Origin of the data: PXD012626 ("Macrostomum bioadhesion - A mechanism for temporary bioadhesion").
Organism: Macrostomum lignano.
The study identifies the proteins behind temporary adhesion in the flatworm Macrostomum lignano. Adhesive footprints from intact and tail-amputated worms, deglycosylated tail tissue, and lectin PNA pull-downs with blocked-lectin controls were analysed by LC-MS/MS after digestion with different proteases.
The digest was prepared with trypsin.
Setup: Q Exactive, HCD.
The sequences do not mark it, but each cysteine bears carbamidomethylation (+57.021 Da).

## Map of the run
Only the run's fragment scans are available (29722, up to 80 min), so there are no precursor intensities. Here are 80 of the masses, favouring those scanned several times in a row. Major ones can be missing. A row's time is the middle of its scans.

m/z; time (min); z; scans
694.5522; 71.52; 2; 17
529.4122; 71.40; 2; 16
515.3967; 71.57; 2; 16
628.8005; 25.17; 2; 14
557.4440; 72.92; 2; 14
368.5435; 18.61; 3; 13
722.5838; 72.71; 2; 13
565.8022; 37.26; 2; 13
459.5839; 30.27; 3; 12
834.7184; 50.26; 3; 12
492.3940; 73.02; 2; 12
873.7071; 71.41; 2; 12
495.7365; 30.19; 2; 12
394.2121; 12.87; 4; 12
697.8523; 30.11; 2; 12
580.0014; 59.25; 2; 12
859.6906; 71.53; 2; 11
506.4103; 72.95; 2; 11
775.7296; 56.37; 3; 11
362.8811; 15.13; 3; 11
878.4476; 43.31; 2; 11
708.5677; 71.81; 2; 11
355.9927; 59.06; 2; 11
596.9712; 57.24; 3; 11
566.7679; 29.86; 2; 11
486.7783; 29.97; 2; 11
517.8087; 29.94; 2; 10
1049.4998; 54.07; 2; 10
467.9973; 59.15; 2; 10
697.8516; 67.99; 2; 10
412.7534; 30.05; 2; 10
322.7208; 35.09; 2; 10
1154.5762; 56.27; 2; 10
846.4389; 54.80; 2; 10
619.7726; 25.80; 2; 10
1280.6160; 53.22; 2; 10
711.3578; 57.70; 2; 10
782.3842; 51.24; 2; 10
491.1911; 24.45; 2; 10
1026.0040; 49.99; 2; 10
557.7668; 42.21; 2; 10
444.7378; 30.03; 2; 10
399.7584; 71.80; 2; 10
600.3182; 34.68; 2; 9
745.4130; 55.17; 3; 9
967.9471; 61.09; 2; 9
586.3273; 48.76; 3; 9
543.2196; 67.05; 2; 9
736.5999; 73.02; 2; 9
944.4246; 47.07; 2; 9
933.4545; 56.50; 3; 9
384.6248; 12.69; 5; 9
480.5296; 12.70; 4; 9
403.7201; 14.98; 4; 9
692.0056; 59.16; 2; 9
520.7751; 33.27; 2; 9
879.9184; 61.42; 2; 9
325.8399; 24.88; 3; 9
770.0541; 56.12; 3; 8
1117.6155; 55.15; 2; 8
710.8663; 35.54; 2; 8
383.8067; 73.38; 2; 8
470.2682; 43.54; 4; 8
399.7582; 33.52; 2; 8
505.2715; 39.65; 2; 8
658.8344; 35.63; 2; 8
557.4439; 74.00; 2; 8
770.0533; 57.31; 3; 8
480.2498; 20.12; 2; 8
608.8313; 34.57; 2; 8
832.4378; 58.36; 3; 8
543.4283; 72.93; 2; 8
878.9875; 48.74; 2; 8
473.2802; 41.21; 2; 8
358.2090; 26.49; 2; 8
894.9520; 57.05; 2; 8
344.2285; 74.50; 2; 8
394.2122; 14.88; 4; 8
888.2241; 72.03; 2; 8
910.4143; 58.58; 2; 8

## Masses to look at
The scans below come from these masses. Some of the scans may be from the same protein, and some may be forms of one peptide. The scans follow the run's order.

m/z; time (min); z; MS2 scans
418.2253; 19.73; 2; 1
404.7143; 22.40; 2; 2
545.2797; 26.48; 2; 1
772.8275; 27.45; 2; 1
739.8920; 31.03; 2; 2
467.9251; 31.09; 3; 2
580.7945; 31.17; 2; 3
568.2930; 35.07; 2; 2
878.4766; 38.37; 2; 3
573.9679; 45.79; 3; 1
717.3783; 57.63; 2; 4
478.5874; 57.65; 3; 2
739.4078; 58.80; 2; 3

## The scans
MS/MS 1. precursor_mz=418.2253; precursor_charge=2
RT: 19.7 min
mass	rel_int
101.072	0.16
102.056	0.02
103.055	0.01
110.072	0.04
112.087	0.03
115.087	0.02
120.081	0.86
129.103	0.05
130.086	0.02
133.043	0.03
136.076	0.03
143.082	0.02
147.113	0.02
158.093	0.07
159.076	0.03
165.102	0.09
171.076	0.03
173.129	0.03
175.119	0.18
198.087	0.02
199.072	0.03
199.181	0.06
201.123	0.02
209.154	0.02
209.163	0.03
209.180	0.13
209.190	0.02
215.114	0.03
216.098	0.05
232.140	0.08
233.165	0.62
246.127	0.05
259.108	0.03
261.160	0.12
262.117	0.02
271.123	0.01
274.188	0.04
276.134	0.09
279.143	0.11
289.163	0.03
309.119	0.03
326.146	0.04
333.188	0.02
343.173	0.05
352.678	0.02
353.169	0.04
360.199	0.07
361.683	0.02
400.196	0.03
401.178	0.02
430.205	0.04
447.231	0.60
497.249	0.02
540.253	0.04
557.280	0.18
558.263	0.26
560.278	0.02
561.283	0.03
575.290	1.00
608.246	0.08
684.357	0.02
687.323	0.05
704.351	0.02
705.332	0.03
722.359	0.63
Interpretation: IFQSQGR, 99%
Annotated peaks: 101.072 -> imm Q, 112.087 -> imm R-NH3, 120.081 -> imm F, 158.093 -> y1-NH3+, 175.119 -> y1+, 198.087 -> internal QS-H2O, 215.114 -> y2-NH3+, 216.098 -> internal QS, 232.140 -> y2+, 233.165 -> a2+, 261.160 -> b2+, 276.134 -> internal FQ, 279.143 -> y5-H2O++, 343.173 -> y3-NH3+, 352.678 -> y6-H2O++, 353.169 -> y6-NH3++, 360.199 -> y3+, 361.683 -> y6++, 401.178 -> internal QSQG, 430.205 -> y4-NH3+, 447.231 -> y4+, 557.280 -> y5-H2O+, 558.263 -> y5-NH3+, 575.290 -> y5+, 704.351 -> y6-H2O+, 705.332 -> y6-NH3+, 722.359 -> y6+

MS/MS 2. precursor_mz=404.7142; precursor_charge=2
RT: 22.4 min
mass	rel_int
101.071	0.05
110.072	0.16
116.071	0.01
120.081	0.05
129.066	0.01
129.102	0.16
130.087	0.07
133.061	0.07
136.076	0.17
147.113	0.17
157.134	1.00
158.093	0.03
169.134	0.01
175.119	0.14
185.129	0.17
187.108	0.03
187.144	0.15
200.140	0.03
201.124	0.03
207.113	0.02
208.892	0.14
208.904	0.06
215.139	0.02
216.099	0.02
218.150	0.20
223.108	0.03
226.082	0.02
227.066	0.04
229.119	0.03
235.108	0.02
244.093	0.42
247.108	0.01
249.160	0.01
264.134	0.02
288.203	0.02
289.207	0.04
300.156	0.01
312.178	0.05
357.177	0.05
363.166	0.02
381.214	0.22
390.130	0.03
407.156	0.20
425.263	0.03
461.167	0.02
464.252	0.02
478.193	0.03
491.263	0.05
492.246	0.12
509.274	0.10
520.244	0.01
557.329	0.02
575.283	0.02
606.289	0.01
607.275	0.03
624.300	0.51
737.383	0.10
Interpretation: ALDQYAK, 99%
Annotated peaks: 101.071 -> imm Q, 129.102 -> y1-H2O+, 130.087 -> y1-NH3+, 136.076 -> imm Y, 147.113 -> y1+, 157.134 -> a2+, 185.129 -> b2+, 200.140 -> y2-H2O+, 201.124 -> y2-NH3+, 207.113 -> internal YA-CO, 216.099 -> internal DQ-CO, 218.150 -> y2+, 229.119 -> internal LD, 235.108 -> internal YA, 244.093 -> internal DQ, 300.156 -> b3+, 357.177 -> internal LDQ, 363.166 -> internal QYA, 381.214 -> y3+, 407.156 -> internal DQY, 478.193 -> internal DQYA, 491.263 -> y4-H2O+, 492.246 -> y4-NH3+, 509.274 -> y4+, 520.244 -> internal LDQY, 606.289 -> y5-H2O+, 607.275 -> y5-NH3+, 624.300 -> y5+, 737.383 -> y6+

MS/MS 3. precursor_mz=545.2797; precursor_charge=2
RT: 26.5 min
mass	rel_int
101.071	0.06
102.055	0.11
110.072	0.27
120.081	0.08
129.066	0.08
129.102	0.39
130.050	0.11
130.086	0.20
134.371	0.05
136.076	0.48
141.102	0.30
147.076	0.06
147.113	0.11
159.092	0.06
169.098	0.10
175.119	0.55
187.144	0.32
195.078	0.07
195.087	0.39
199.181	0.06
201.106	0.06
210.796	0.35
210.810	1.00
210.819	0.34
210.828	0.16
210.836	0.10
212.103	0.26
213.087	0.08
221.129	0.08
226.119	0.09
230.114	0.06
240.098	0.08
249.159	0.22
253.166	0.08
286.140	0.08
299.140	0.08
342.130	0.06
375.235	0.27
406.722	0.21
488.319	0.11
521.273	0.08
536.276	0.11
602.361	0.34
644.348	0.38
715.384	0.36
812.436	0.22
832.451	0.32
Interpretation: QETENISIR, 99%
Annotated peaks: 101.071 -> a1+, 102.055 -> imm E, 175.119 -> y1+, 230.114 -> a2+, 240.098 -> b2-H2O+, 342.130 -> b3-NH3+, 375.235 -> y3+, 488.319 -> y4+, 536.276 -> parent-H2O++, 602.361 -> y5+, 832.451 -> y7+

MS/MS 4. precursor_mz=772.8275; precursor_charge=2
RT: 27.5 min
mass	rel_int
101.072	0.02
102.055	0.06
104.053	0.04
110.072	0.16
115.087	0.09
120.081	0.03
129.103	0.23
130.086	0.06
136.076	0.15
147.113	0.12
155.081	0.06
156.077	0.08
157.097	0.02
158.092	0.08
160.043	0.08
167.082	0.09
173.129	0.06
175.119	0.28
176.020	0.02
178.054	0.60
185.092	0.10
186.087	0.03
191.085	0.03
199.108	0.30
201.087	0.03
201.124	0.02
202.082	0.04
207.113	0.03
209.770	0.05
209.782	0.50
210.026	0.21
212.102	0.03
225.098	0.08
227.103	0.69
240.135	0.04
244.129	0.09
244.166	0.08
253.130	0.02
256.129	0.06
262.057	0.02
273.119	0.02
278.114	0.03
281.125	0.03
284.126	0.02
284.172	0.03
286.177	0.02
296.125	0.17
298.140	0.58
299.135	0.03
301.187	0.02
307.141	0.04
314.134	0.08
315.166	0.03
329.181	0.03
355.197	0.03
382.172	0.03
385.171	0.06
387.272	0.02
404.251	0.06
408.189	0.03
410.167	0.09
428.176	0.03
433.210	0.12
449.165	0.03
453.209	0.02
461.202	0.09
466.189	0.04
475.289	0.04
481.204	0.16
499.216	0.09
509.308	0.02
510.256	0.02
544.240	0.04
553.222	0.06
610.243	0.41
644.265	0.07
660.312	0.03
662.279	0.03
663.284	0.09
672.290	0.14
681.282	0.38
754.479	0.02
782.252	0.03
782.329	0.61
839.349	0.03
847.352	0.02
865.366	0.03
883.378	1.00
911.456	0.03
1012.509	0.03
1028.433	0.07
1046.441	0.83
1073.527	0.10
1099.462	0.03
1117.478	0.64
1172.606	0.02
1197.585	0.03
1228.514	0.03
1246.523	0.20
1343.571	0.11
Interpretation: GGSPEAYTTAGSCMR, 99%
Annotated peaks: 102.055 -> imm E, 104.053 -> imm M, 136.076 -> imm Y, 157.097 -> internal SP-CO, 158.092 -> y1-NH3+, 167.082 -> internal SP-H2O, 175.119 -> y1+, 185.092 -> internal SP, 199.108 -> internal PE-CO, 201.087 -> internal EA, 202.082 -> b3+, 227.103 -> internal PE, 281.125 -> b4-H2O+, 296.125 -> internal SPE-H2O, 298.140 -> internal PEA, 299.135 -> b4+, 314.134 -> internal SPE, 385.171 -> internal SPEA, 410.167 -> b5-H2O+, 428.176 -> b5+, 449.165 -> y3-NH3+, 461.202 -> internal PEAY, 466.189 -> y3+, 481.204 -> b6-H2O+, 499.216 -> b6+, 553.222 -> y4+, 610.243 -> y5+, 644.265 -> b7-H2O+, 662.279 -> b7+, 663.284 -> y12-H2O++, 672.290 -> y12++, 681.282 -> y6+, 782.329 -> y7+, 865.366 -> y8-H2O+, 883.378 -> y8+, 1028.433 -> y9-H2O+, 1046.441 -> y9+, 1099.462 -> y10-H2O+, 1117.478 -> y10+, 1228.514 -> y11-H2O+, 1246.523 -> y11+, 1343.571 -> y12+

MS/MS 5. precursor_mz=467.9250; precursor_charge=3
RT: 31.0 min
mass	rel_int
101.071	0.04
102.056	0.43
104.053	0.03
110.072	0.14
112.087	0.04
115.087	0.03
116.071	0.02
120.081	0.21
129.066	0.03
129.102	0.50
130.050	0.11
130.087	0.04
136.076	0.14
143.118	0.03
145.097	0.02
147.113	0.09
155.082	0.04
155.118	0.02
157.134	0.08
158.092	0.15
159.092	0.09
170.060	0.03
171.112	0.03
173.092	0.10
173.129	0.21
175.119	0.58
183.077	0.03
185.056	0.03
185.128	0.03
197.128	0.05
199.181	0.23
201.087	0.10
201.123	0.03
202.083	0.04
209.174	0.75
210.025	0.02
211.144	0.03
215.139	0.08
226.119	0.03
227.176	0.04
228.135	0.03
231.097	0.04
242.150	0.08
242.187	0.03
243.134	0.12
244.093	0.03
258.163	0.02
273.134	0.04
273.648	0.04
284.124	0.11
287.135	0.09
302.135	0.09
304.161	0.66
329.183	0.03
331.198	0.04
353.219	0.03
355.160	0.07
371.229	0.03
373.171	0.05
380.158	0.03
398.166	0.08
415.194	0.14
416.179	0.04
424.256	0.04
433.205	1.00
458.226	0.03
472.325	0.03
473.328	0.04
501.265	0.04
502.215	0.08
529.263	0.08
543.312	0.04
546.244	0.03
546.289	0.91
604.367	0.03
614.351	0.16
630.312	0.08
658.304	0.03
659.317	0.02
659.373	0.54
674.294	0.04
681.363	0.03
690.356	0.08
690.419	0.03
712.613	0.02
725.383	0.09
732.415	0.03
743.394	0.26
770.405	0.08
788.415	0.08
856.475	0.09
Interpretation: LKATEAELIEER, 95%
Annotated peaks: 102.056 -> imm E, 112.087 -> imm R-NH3, 145.097 -> internal AT-CO, 155.082 -> internal AT-H2O, 158.092 -> y1-NH3+, 173.092 -> internal AT, 175.119 -> y1+, 183.077 -> internal EA-H2O, 199.181 -> internal LI-CO, 201.087 -> internal EA, 215.139 -> internal EL-CO, 227.176 -> internal LI, 231.097 -> internal TE, 242.187 -> b2+, 243.134 -> internal EL, 273.648 -> y4++, 284.124 -> internal ATE-H2O, 287.135 -> y2-NH3+, 302.135 -> internal ATE, 304.161 -> y2+, 373.171 -> internal ATEA, 415.194 -> y3-H2O+, 416.179 -> y3-NH3+, 433.205 -> y3+, 529.263 -> y4-NH3+, 543.312 -> b5+, 546.289 -> y4+, 614.351 -> b6+, 659.373 -> y5+, 725.383 -> b7-H2O+, 743.394 -> b7+, 770.405 -> y6-H2O+, 788.415 -> y6+, 856.475 -> b8+

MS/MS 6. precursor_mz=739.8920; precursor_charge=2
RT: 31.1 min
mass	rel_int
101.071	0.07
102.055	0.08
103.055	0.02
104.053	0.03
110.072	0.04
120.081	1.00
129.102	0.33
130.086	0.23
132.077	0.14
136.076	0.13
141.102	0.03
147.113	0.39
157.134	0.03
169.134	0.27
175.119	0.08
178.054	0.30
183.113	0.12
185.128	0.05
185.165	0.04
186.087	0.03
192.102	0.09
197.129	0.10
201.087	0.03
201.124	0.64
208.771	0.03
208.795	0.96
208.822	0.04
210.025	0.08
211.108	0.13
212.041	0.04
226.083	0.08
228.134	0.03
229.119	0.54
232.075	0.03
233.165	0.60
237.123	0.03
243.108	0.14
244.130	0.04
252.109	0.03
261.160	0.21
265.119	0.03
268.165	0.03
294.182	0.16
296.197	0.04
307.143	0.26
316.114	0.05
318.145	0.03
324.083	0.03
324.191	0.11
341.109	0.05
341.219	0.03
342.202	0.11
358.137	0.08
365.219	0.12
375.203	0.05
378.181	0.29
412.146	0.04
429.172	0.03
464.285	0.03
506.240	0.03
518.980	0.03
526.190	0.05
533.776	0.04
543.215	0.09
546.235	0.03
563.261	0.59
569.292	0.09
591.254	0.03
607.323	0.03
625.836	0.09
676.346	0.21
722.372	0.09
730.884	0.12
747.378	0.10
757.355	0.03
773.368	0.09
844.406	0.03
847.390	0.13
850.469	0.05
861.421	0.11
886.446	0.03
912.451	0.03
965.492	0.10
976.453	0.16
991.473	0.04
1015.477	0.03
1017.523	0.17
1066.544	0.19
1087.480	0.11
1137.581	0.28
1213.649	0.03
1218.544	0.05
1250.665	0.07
Interpretation: EVIATDKEEVAFK, 99%
Annotated peaks: 102.055 -> a1+, 120.081 -> imm F, 129.102 -> y1-H2O+, 130.086 -> y1-NH3+, 147.113 -> y1+, 201.124 -> a2+, 211.108 -> b2-H2O+, 229.119 -> b2+, 294.182 -> y2+, 324.191 -> b3-H2O+, 342.202 -> b3+, 365.219 -> y3+, 464.285 -> y4+, 533.776 -> y9++, 569.292 -> y10++, 625.836 -> y11++, 722.372 -> y6+, 730.884 -> parent-H2O++, 850.469 -> y7+, 886.446 -> b8+, 965.492 -> y8+, 1066.544 -> y9+, 1137.581 -> y10+, 1250.665 -> y11+
Probable second peptide in the scan: FLNQDNAIGQACK, 2+, precursor 739.86. Ions: 261.160 -> b2+, 307.143 -> y2+, 375.203 -> b3+, 378.181 -> y3+, 506.240 -> y4+, 563.261 -> y5+, 676.346 -> y6+, 747.378 -> y7+, 861.421 -> y8+, 976.453 -> y9+

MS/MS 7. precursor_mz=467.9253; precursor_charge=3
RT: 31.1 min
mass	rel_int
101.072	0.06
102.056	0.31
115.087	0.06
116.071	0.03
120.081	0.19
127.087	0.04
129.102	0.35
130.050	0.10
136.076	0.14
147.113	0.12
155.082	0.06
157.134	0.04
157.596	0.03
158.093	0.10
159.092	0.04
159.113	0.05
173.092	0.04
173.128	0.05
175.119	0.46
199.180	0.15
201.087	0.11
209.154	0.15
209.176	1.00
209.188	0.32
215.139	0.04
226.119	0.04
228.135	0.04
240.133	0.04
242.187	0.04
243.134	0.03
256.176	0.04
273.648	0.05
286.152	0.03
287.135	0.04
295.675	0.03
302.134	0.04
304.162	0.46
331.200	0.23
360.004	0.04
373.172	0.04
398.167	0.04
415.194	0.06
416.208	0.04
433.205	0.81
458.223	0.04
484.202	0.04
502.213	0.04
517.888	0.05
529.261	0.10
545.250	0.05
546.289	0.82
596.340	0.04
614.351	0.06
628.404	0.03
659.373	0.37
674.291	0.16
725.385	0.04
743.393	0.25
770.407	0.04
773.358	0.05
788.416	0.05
Same precursor as scan 5 and at about the same time. Shared peaks include scan 5's b7+, y1+, y2+, y3+, y4+, y4++, y5+ and y6+.
Interpretation: LKATEAELIEER, 98%
Annotated peaks: 102.056 -> imm E, 155.082 -> internal AT-H2O, 158.093 -> y1-NH3+, 173.092 -> internal AT, 175.119 -> y1+, 201.087 -> internal EA, 215.139 -> internal EL-CO, 242.187 -> b2+, 243.134 -> internal EL, 273.648 -> y4++, 286.152 -> y2-H2O+, 287.135 -> y2-NH3+, 302.134 -> internal ATE, 304.162 -> y2+, 373.172 -> internal ATEA, 415.194 -> y3-H2O+, 433.205 -> y3+, 529.261 -> y4-NH3+, 546.289 -> y4+, 596.340 -> b6-H2O+, 614.351 -> b6+, 659.373 -> y5+, 725.385 -> b7-H2O+, 743.393 -> b7+, 770.407 -> y6-H2O+, 788.416 -> y6+

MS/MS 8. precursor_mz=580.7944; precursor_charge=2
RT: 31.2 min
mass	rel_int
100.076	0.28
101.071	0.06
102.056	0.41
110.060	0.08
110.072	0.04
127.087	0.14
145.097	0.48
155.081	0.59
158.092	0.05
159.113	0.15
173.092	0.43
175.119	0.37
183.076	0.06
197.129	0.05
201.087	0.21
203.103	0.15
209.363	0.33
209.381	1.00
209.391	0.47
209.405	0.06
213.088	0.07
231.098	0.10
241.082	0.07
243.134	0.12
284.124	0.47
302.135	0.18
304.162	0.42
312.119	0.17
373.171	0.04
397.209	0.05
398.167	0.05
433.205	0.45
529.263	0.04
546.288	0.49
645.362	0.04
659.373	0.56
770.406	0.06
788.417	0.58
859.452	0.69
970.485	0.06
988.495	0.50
Against scan 5, the neutral mass is about 241.18 Da lighter. Shared peaks include that scan's y1+, y2+, y3+, y4+, y5+ and y6+. Shifted by that mass: that scan's b5+ to 302.135 (b3+ here), b6+ to 373.171 (b4+ here).
Interpretation: ATEAELIEER, 99%
Annotated peaks: 102.056 -> imm E, 145.097 -> a2+, 155.081 -> b2-H2O+, 158.092 -> y1-NH3+, 173.092 -> b2+, 175.119 -> y1+, 183.076 -> internal EA-H2O, 201.087 -> internal EA, 203.103 -> internal TE-CO, 213.088 -> internal TE-H2O, 231.098 -> internal TE, 243.134 -> internal EL, 284.124 -> b3-H2O+, 302.135 -> b3+, 304.162 -> y2+, 373.171 -> b4+, 433.205 -> y3+, 529.263 -> y4-NH3+, 546.288 -> y4+, 659.373 -> y5+, 770.406 -> y6-H2O+, 788.417 -> y6+, 859.452 -> y7+, 970.485 -> y8-H2O+, 988.495 -> y8+

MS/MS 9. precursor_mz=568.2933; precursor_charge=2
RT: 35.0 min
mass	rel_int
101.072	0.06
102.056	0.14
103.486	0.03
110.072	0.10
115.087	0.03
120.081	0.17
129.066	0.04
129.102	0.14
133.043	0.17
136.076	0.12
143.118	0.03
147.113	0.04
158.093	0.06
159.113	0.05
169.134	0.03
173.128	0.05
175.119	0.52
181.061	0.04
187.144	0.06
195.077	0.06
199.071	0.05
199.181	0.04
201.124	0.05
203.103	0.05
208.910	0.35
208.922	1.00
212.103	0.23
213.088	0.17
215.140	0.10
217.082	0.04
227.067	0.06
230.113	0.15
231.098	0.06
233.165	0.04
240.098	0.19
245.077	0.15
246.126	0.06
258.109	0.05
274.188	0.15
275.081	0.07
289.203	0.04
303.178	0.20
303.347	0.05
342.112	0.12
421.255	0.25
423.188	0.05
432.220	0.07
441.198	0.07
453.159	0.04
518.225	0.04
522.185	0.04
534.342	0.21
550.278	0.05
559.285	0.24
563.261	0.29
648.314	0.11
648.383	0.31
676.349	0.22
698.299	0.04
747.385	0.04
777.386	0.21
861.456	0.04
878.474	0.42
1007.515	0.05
Interpretation: QETENIFVR, 99%
Annotated peaks: 101.072 -> a1+, 102.056 -> imm E, 120.081 -> imm F, 158.093 -> y1-NH3+, 175.119 -> y1+, 230.113 -> a2+, 240.098 -> b2-H2O+, 258.109 -> b2+, 274.188 -> y2+, 421.255 -> y3+, 534.342 -> y4+, 559.285 -> parent-H2O++, 648.383 -> y5+, 698.299 -> b6-NH3+, 878.474 -> y7+, 1007.515 -> y8+

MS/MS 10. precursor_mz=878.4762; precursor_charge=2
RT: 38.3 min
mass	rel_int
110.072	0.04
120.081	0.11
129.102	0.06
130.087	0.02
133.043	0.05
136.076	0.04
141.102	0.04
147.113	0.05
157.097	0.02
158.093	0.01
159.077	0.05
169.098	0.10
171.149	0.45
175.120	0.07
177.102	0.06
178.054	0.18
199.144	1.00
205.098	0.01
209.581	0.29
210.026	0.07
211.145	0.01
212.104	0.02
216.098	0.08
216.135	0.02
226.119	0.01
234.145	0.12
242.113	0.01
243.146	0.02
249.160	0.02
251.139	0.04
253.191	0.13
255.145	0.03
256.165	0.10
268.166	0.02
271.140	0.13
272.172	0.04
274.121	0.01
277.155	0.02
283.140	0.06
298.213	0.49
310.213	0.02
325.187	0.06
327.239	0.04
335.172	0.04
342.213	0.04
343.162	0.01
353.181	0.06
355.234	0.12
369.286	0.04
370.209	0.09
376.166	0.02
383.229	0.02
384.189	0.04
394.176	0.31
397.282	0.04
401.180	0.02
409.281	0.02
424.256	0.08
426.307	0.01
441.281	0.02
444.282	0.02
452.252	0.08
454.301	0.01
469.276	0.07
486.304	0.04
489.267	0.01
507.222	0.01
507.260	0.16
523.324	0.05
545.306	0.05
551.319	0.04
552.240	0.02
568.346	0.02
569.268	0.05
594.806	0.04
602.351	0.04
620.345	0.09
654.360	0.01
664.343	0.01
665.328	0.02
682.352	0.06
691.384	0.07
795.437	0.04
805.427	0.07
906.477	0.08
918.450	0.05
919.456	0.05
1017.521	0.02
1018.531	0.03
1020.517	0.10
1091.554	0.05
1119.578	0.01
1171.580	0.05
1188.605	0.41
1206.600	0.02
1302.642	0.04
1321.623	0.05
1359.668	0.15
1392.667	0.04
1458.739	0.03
Interpretation: VVVVGNPANTNALICSK, 99%
Annotated peaks: 129.102 -> y1-H2O+, 130.087 -> y1-NH3+, 133.043 -> imm C(cam), 141.102 -> internal PA-CO, 147.113 -> y1+, 157.097 -> internal VG, 169.098 -> internal PA, 171.149 -> a2+, 199.144 -> b2+, 212.104 -> internal NP, 216.098 -> internal NT, 216.135 -> y2-H2O+, 234.145 -> y2+, 256.165 -> internal VVG, 271.140 -> internal VGN, 274.121 -> internal IC, 283.140 -> internal NPA, 298.213 -> b3+, 355.234 -> internal VVVG, 369.286 -> a4+, 370.209 -> internal VVGN, 376.166 -> y3-H2O+, 384.189 -> internal PANT, 394.176 -> y3+, 397.282 -> b4+, 401.180 -> internal ANTN, 426.307 -> a5+, 454.301 -> b5+, 507.260 -> y4+, 551.319 -> b6-NH3+, 568.346 -> b6+, 569.268 -> internal PANTNA, 594.806 -> y11++, 620.345 -> y5+, 691.384 -> y6+, 805.427 -> y7+, 906.477 -> y8+, 1020.517 -> y9+, 1091.554 -> y10+, 1119.578 -> b12-NH3+, 1171.580 -> y11-NH3+, 1188.605 -> y11+, 1302.642 -> y12+, 1359.668 -> y13+, 1458.739 -> y14+

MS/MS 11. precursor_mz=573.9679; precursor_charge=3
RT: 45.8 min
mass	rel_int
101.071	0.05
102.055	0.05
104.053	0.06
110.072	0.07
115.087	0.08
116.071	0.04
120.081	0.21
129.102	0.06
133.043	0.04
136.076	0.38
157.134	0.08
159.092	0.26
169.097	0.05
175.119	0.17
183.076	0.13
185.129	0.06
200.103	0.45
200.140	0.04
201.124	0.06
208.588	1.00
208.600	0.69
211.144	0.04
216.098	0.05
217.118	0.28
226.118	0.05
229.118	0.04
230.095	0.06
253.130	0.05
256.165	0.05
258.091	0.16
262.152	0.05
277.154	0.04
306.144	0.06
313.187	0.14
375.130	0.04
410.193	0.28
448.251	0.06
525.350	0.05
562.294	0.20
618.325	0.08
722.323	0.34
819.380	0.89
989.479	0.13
Interpretation: AQIAAYLGLPCNSVSR, 99%
Annotated peaks: 101.071 -> imm Q, 133.043 -> imm C(cam), 136.076 -> imm Y, 157.134 -> internal IA-CO, 175.119 -> y1+, 183.076 -> b2-NH3+, 185.129 -> internal IA, 200.103 -> b2+, 211.144 -> internal LP, 230.095 -> internal PC-CO, 256.165 -> internal IAA, 258.091 -> internal PC, 262.152 -> y2+, 277.154 -> internal YL, 306.144 -> internal AAY, 313.187 -> b3+, 410.193 -> y7++, 448.251 -> y4+, 562.294 -> y5+, 618.325 -> b6+, 722.323 -> y6+, 819.380 -> y7+, 989.479 -> y9+

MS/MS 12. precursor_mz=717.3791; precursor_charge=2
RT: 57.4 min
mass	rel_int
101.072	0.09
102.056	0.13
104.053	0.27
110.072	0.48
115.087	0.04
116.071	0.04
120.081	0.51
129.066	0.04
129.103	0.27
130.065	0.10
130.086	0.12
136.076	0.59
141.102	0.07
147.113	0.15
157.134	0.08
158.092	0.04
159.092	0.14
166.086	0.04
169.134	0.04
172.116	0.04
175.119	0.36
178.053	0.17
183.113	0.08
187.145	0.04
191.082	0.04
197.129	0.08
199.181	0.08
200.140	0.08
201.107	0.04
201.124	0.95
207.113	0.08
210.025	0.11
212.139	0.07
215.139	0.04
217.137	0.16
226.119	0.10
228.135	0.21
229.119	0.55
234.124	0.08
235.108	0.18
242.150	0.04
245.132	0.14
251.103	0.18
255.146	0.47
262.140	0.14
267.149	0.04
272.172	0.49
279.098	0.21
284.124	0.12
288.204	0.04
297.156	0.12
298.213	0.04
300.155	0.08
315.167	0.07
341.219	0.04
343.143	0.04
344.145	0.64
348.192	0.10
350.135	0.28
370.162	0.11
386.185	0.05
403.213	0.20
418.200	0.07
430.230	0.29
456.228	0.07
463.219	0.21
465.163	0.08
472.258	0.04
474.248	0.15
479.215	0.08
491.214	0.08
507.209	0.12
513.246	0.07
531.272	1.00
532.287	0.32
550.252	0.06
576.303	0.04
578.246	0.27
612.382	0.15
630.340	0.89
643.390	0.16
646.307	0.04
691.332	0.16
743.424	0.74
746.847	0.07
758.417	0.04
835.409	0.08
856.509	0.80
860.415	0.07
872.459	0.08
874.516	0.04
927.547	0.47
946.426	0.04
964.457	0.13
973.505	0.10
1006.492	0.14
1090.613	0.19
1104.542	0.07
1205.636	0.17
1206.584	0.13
Interpretation: DLDYALLVGAMPR, 99%
Annotated peaks: 101.072 -> internal GA-CO, 104.053 -> imm M, 129.066 -> internal GA, 136.076 -> imm Y, 158.092 -> y1-NH3+, 175.119 -> y1+, 201.124 -> a2+, 207.113 -> internal YA-CO, 228.135 -> internal VGA, 229.119 -> b2+, 235.108 -> internal YA, 251.103 -> internal DY-CO, 255.146 -> y2-NH3+, 272.172 -> y2+, 279.098 -> internal DY, 298.213 -> internal ALL, 341.219 -> internal LVGA, 344.145 -> b3+, 348.192 -> internal YAL, 350.135 -> internal DYA, 386.185 -> y3-NH3+, 403.213 -> y3+, 463.219 -> internal LDYA, 474.248 -> y4+, 479.215 -> a4+, 507.209 -> b4+, 531.272 -> y5+, 550.252 -> a5+, 578.246 -> b5+, 630.340 -> y6+, 691.332 -> b6+, 743.424 -> y7+, 856.509 -> y8+, 927.547 -> y9+, 1090.613 -> y10+, 1205.636 -> y11+
Probable second peptide in the scan: MLMDPMGGIVMTNDGNAILR, 3+, precursor 717.02. Ions: 245.132 -> b2+, 288.204 -> y2+, 643.390 -> y6+, 758.417 -> y7+, 872.459 -> y8+, 946.426 -> b9+, 973.505 -> y9+, 1104.542 -> y10+

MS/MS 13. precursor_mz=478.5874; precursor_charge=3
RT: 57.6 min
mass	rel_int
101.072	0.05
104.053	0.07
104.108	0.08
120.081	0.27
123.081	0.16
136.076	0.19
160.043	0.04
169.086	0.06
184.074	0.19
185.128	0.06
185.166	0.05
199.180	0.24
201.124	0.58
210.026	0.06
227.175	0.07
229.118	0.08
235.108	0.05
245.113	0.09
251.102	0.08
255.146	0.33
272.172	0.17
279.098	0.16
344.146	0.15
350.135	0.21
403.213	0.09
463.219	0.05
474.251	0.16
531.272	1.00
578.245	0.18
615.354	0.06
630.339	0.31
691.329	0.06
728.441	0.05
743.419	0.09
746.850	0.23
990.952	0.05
Same neutral mass as scan 12, at another charge and at about the same time. The peaks in common include that scan's b5+, b6+, y2+, y3+, y4+, y5+, y6+ and y7+.
Interpretation: DLDYALLVGAMPR, 99%
Annotated peaks: 104.053 -> imm M, 136.076 -> imm Y, 185.128 -> internal AL, 199.180 -> internal LL-CO, 201.124 -> a2+, 227.175 -> internal LL, 229.118 -> b2+, 235.108 -> internal YA, 251.102 -> internal DY-CO, 255.146 -> y2-NH3+, 272.172 -> y2+, 279.098 -> internal DY, 344.146 -> b3+, 350.135 -> internal DYA, 403.213 -> y3+, 463.219 -> internal LDYA, 474.251 -> y4+, 531.272 -> y5+, 578.245 -> b5+, 630.339 -> y6+, 691.329 -> b6+, 743.419 -> y7+

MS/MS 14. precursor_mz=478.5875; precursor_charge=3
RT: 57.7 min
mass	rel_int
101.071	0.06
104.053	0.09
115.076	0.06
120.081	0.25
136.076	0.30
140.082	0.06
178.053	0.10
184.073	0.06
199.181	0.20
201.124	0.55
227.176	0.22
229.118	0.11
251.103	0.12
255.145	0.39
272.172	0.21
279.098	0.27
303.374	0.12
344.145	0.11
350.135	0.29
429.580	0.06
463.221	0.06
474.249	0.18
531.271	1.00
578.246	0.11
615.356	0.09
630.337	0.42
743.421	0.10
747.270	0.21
Same precursor as scan 13 and at about the same time. The peaks in common include scan 13's b2+, b3+, b5+, y2+, y4+, y5+, y6+ and y7+.
Interpretation: DLDYALLVGAMPR, 99%
Annotated peaks: 104.053 -> imm M, 136.076 -> imm Y, 199.181 -> internal LL-CO, 201.124 -> a2+, 227.176 -> internal LL, 229.118 -> b2+, 251.103 -> internal DY-CO, 255.145 -> y2-NH3+, 272.172 -> y2+, 279.098 -> internal DY, 344.145 -> b3+, 350.135 -> internal DYA, 463.221 -> internal LDYA, 474.249 -> y4+, 531.271 -> y5+, 578.246 -> b5+, 630.337 -> y6+, 743.421 -> y7+

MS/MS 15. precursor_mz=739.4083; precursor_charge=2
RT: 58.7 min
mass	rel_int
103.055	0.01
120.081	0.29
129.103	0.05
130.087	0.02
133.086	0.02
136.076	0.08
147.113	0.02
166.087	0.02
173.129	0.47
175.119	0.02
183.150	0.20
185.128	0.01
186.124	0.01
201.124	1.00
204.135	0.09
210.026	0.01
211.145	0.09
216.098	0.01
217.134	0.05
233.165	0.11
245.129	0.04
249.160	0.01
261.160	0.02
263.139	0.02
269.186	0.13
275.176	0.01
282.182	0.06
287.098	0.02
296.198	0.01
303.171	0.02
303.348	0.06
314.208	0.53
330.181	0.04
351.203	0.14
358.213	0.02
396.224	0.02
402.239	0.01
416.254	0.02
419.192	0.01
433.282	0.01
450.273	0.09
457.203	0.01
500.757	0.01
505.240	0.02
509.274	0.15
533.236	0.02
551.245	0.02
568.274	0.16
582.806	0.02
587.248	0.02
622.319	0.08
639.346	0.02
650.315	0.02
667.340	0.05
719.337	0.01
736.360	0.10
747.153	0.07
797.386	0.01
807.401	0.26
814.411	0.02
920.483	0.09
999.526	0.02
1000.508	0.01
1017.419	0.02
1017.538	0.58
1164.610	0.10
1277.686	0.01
Interpretation: SLLFPIANGDVFGK, 99%
Annotated peaks: 120.081 -> imm F, 129.103 -> y1-H2O+, 130.087 -> y1-NH3+, 147.113 -> y1+, 173.129 -> a2+, 183.150 -> internal PI-CO, 185.128 -> internal IA, 186.124 -> y2-H2O+, 201.124 -> b2+, 204.135 -> y2+, 211.145 -> internal PI, 217.134 -> internal FP-CO, 233.165 -> internal LF-CO, 245.129 -> internal FP, 261.160 -> internal LF, 282.182 -> internal PIA, 287.098 -> internal NGD, 296.198 -> b3-H2O+, 314.208 -> b3+, 351.203 -> y3+, 358.213 -> internal LFP, 396.224 -> internal PIAN, 419.192 -> internal GDVF, 450.273 -> y4+, 500.757 -> y10-NH3++, 509.274 -> y10++, 568.274 -> internal PIANGD, 582.806 -> y11++, 622.319 -> y6+, 639.346 -> y12++, 719.337 -> y7-NH3+, 736.360 -> y7+, 807.401 -> y8+, 920.483 -> y9+, 999.526 -> y10-H2O+, 1000.508 -> y10-NH3+, 1017.538 -> y10+, 1164.610 -> y11+, 1277.686 -> y12+

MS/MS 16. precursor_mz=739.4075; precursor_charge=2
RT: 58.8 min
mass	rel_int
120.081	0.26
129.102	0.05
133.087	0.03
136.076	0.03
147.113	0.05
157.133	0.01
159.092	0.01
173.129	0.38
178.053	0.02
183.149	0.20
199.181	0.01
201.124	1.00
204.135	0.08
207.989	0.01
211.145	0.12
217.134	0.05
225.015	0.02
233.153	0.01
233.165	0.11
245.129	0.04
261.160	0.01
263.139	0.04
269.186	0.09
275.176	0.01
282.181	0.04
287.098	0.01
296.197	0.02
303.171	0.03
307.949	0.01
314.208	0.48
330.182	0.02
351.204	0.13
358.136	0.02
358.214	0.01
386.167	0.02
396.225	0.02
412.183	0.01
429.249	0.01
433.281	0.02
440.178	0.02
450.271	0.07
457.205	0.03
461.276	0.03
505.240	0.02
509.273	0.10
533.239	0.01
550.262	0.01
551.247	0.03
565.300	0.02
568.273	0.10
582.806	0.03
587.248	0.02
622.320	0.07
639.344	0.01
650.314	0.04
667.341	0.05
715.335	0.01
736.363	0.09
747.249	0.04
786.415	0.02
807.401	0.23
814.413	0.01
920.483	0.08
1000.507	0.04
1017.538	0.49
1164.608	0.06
Same precursor as scan 15 and at about the same time. Shared peaks include that scan's y7+, y8+, y9+, y10+, y10++, y11+, y11++ and y12++.
Interpretation: SLLFPIANGDVFGK, 99%
Annotated peaks: 120.081 -> imm F, 129.102 -> y1-H2O+, 147.113 -> y1+, 173.129 -> a2+, 183.149 -> internal PI-CO, 201.124 -> b2+, 204.135 -> y2+, 211.145 -> internal PI, 217.134 -> internal FP-CO, 233.165 -> internal LF-CO, 245.129 -> internal FP, 261.160 -> internal LF, 282.181 -> internal PIA, 287.098 -> internal NGD, 296.197 -> b3-H2O+, 314.208 -> b3+, 351.204 -> y3+, 358.136 -> internal ANGD, 358.214 -> internal LFP, 386.167 -> internal NGDV, 396.225 -> internal PIAN, 429.249 -> internal FPIA, 433.281 -> a4+, 450.271 -> y4+, 461.276 -> b4+, 509.273 -> y10++, 565.300 -> y5+, 568.273 -> internal PIANGD, 582.806 -> y11++, 622.320 -> y6+, 639.344 -> y12++, 736.363 -> y7+, 807.401 -> y8+, 920.483 -> y9+, 1000.507 -> y10-NH3+, 1017.538 -> y10+, 1164.608 -> y11+

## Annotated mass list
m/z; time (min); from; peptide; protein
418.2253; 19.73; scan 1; IFQSQGR; Malate dehydrogenase (A0A1I8HCV7)
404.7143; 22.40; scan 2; ALDQYAK; Malate dehydrogenase (A0A1I8HCV7)
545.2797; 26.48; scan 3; QETENISIR; Uncharacterized protein (A0A267G5J8)
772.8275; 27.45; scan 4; GGSPEAYTTAGSCMR; Uncharacterized protein (A0A267G5J8)
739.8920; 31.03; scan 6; EVIATDKEEVAFK; Malate dehydrogenase (A0A1I8HCV7)
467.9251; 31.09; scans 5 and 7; LKATEAELIEER; Malate dehydrogenase (A0A1I8HCV7)
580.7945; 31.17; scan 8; ATEAELIEER; Malate dehydrogenase (A0A1I8HCV7)
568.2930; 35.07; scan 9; QETENIFVR; a variant or close relative of Uncharacterized protein (A0A267G5J8)
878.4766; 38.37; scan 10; VVVVGNPANTNALICSK; Malate dehydrogenase (A0A1I8HCV7)
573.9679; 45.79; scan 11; AQIAAYLGLPCNSVSR; Malate dehydrogenase (A0A1I8HCV7)
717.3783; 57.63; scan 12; DLDYALLVGAMPR; Malate dehydrogenase (A0A1I8HCV7)
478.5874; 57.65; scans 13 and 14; DLDYALLVGAMPR; Malate dehydrogenase (A0A1I8HCV7)
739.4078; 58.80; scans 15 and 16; SLLFPIANGDVFGK; Malate dehydrogenase (A0A1I8HCV7)

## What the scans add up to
- Scans 1, 2, 5, 6, 7, 8, 10, 11, 12, 13, 14, 15 and 16: 9 peptides of Malate dehydrogenase (A0A1I8HCV7). These scans cover residues 16-29, 64-89, 105-118, 123-139, 162-177 and 311-322 of its 331 residues.
- Scans 3, 4 and 9: 3 peptides of Uncharacterized protein (BOX15_Mlig016941g2, A0A267G5J8) or of its close relatives.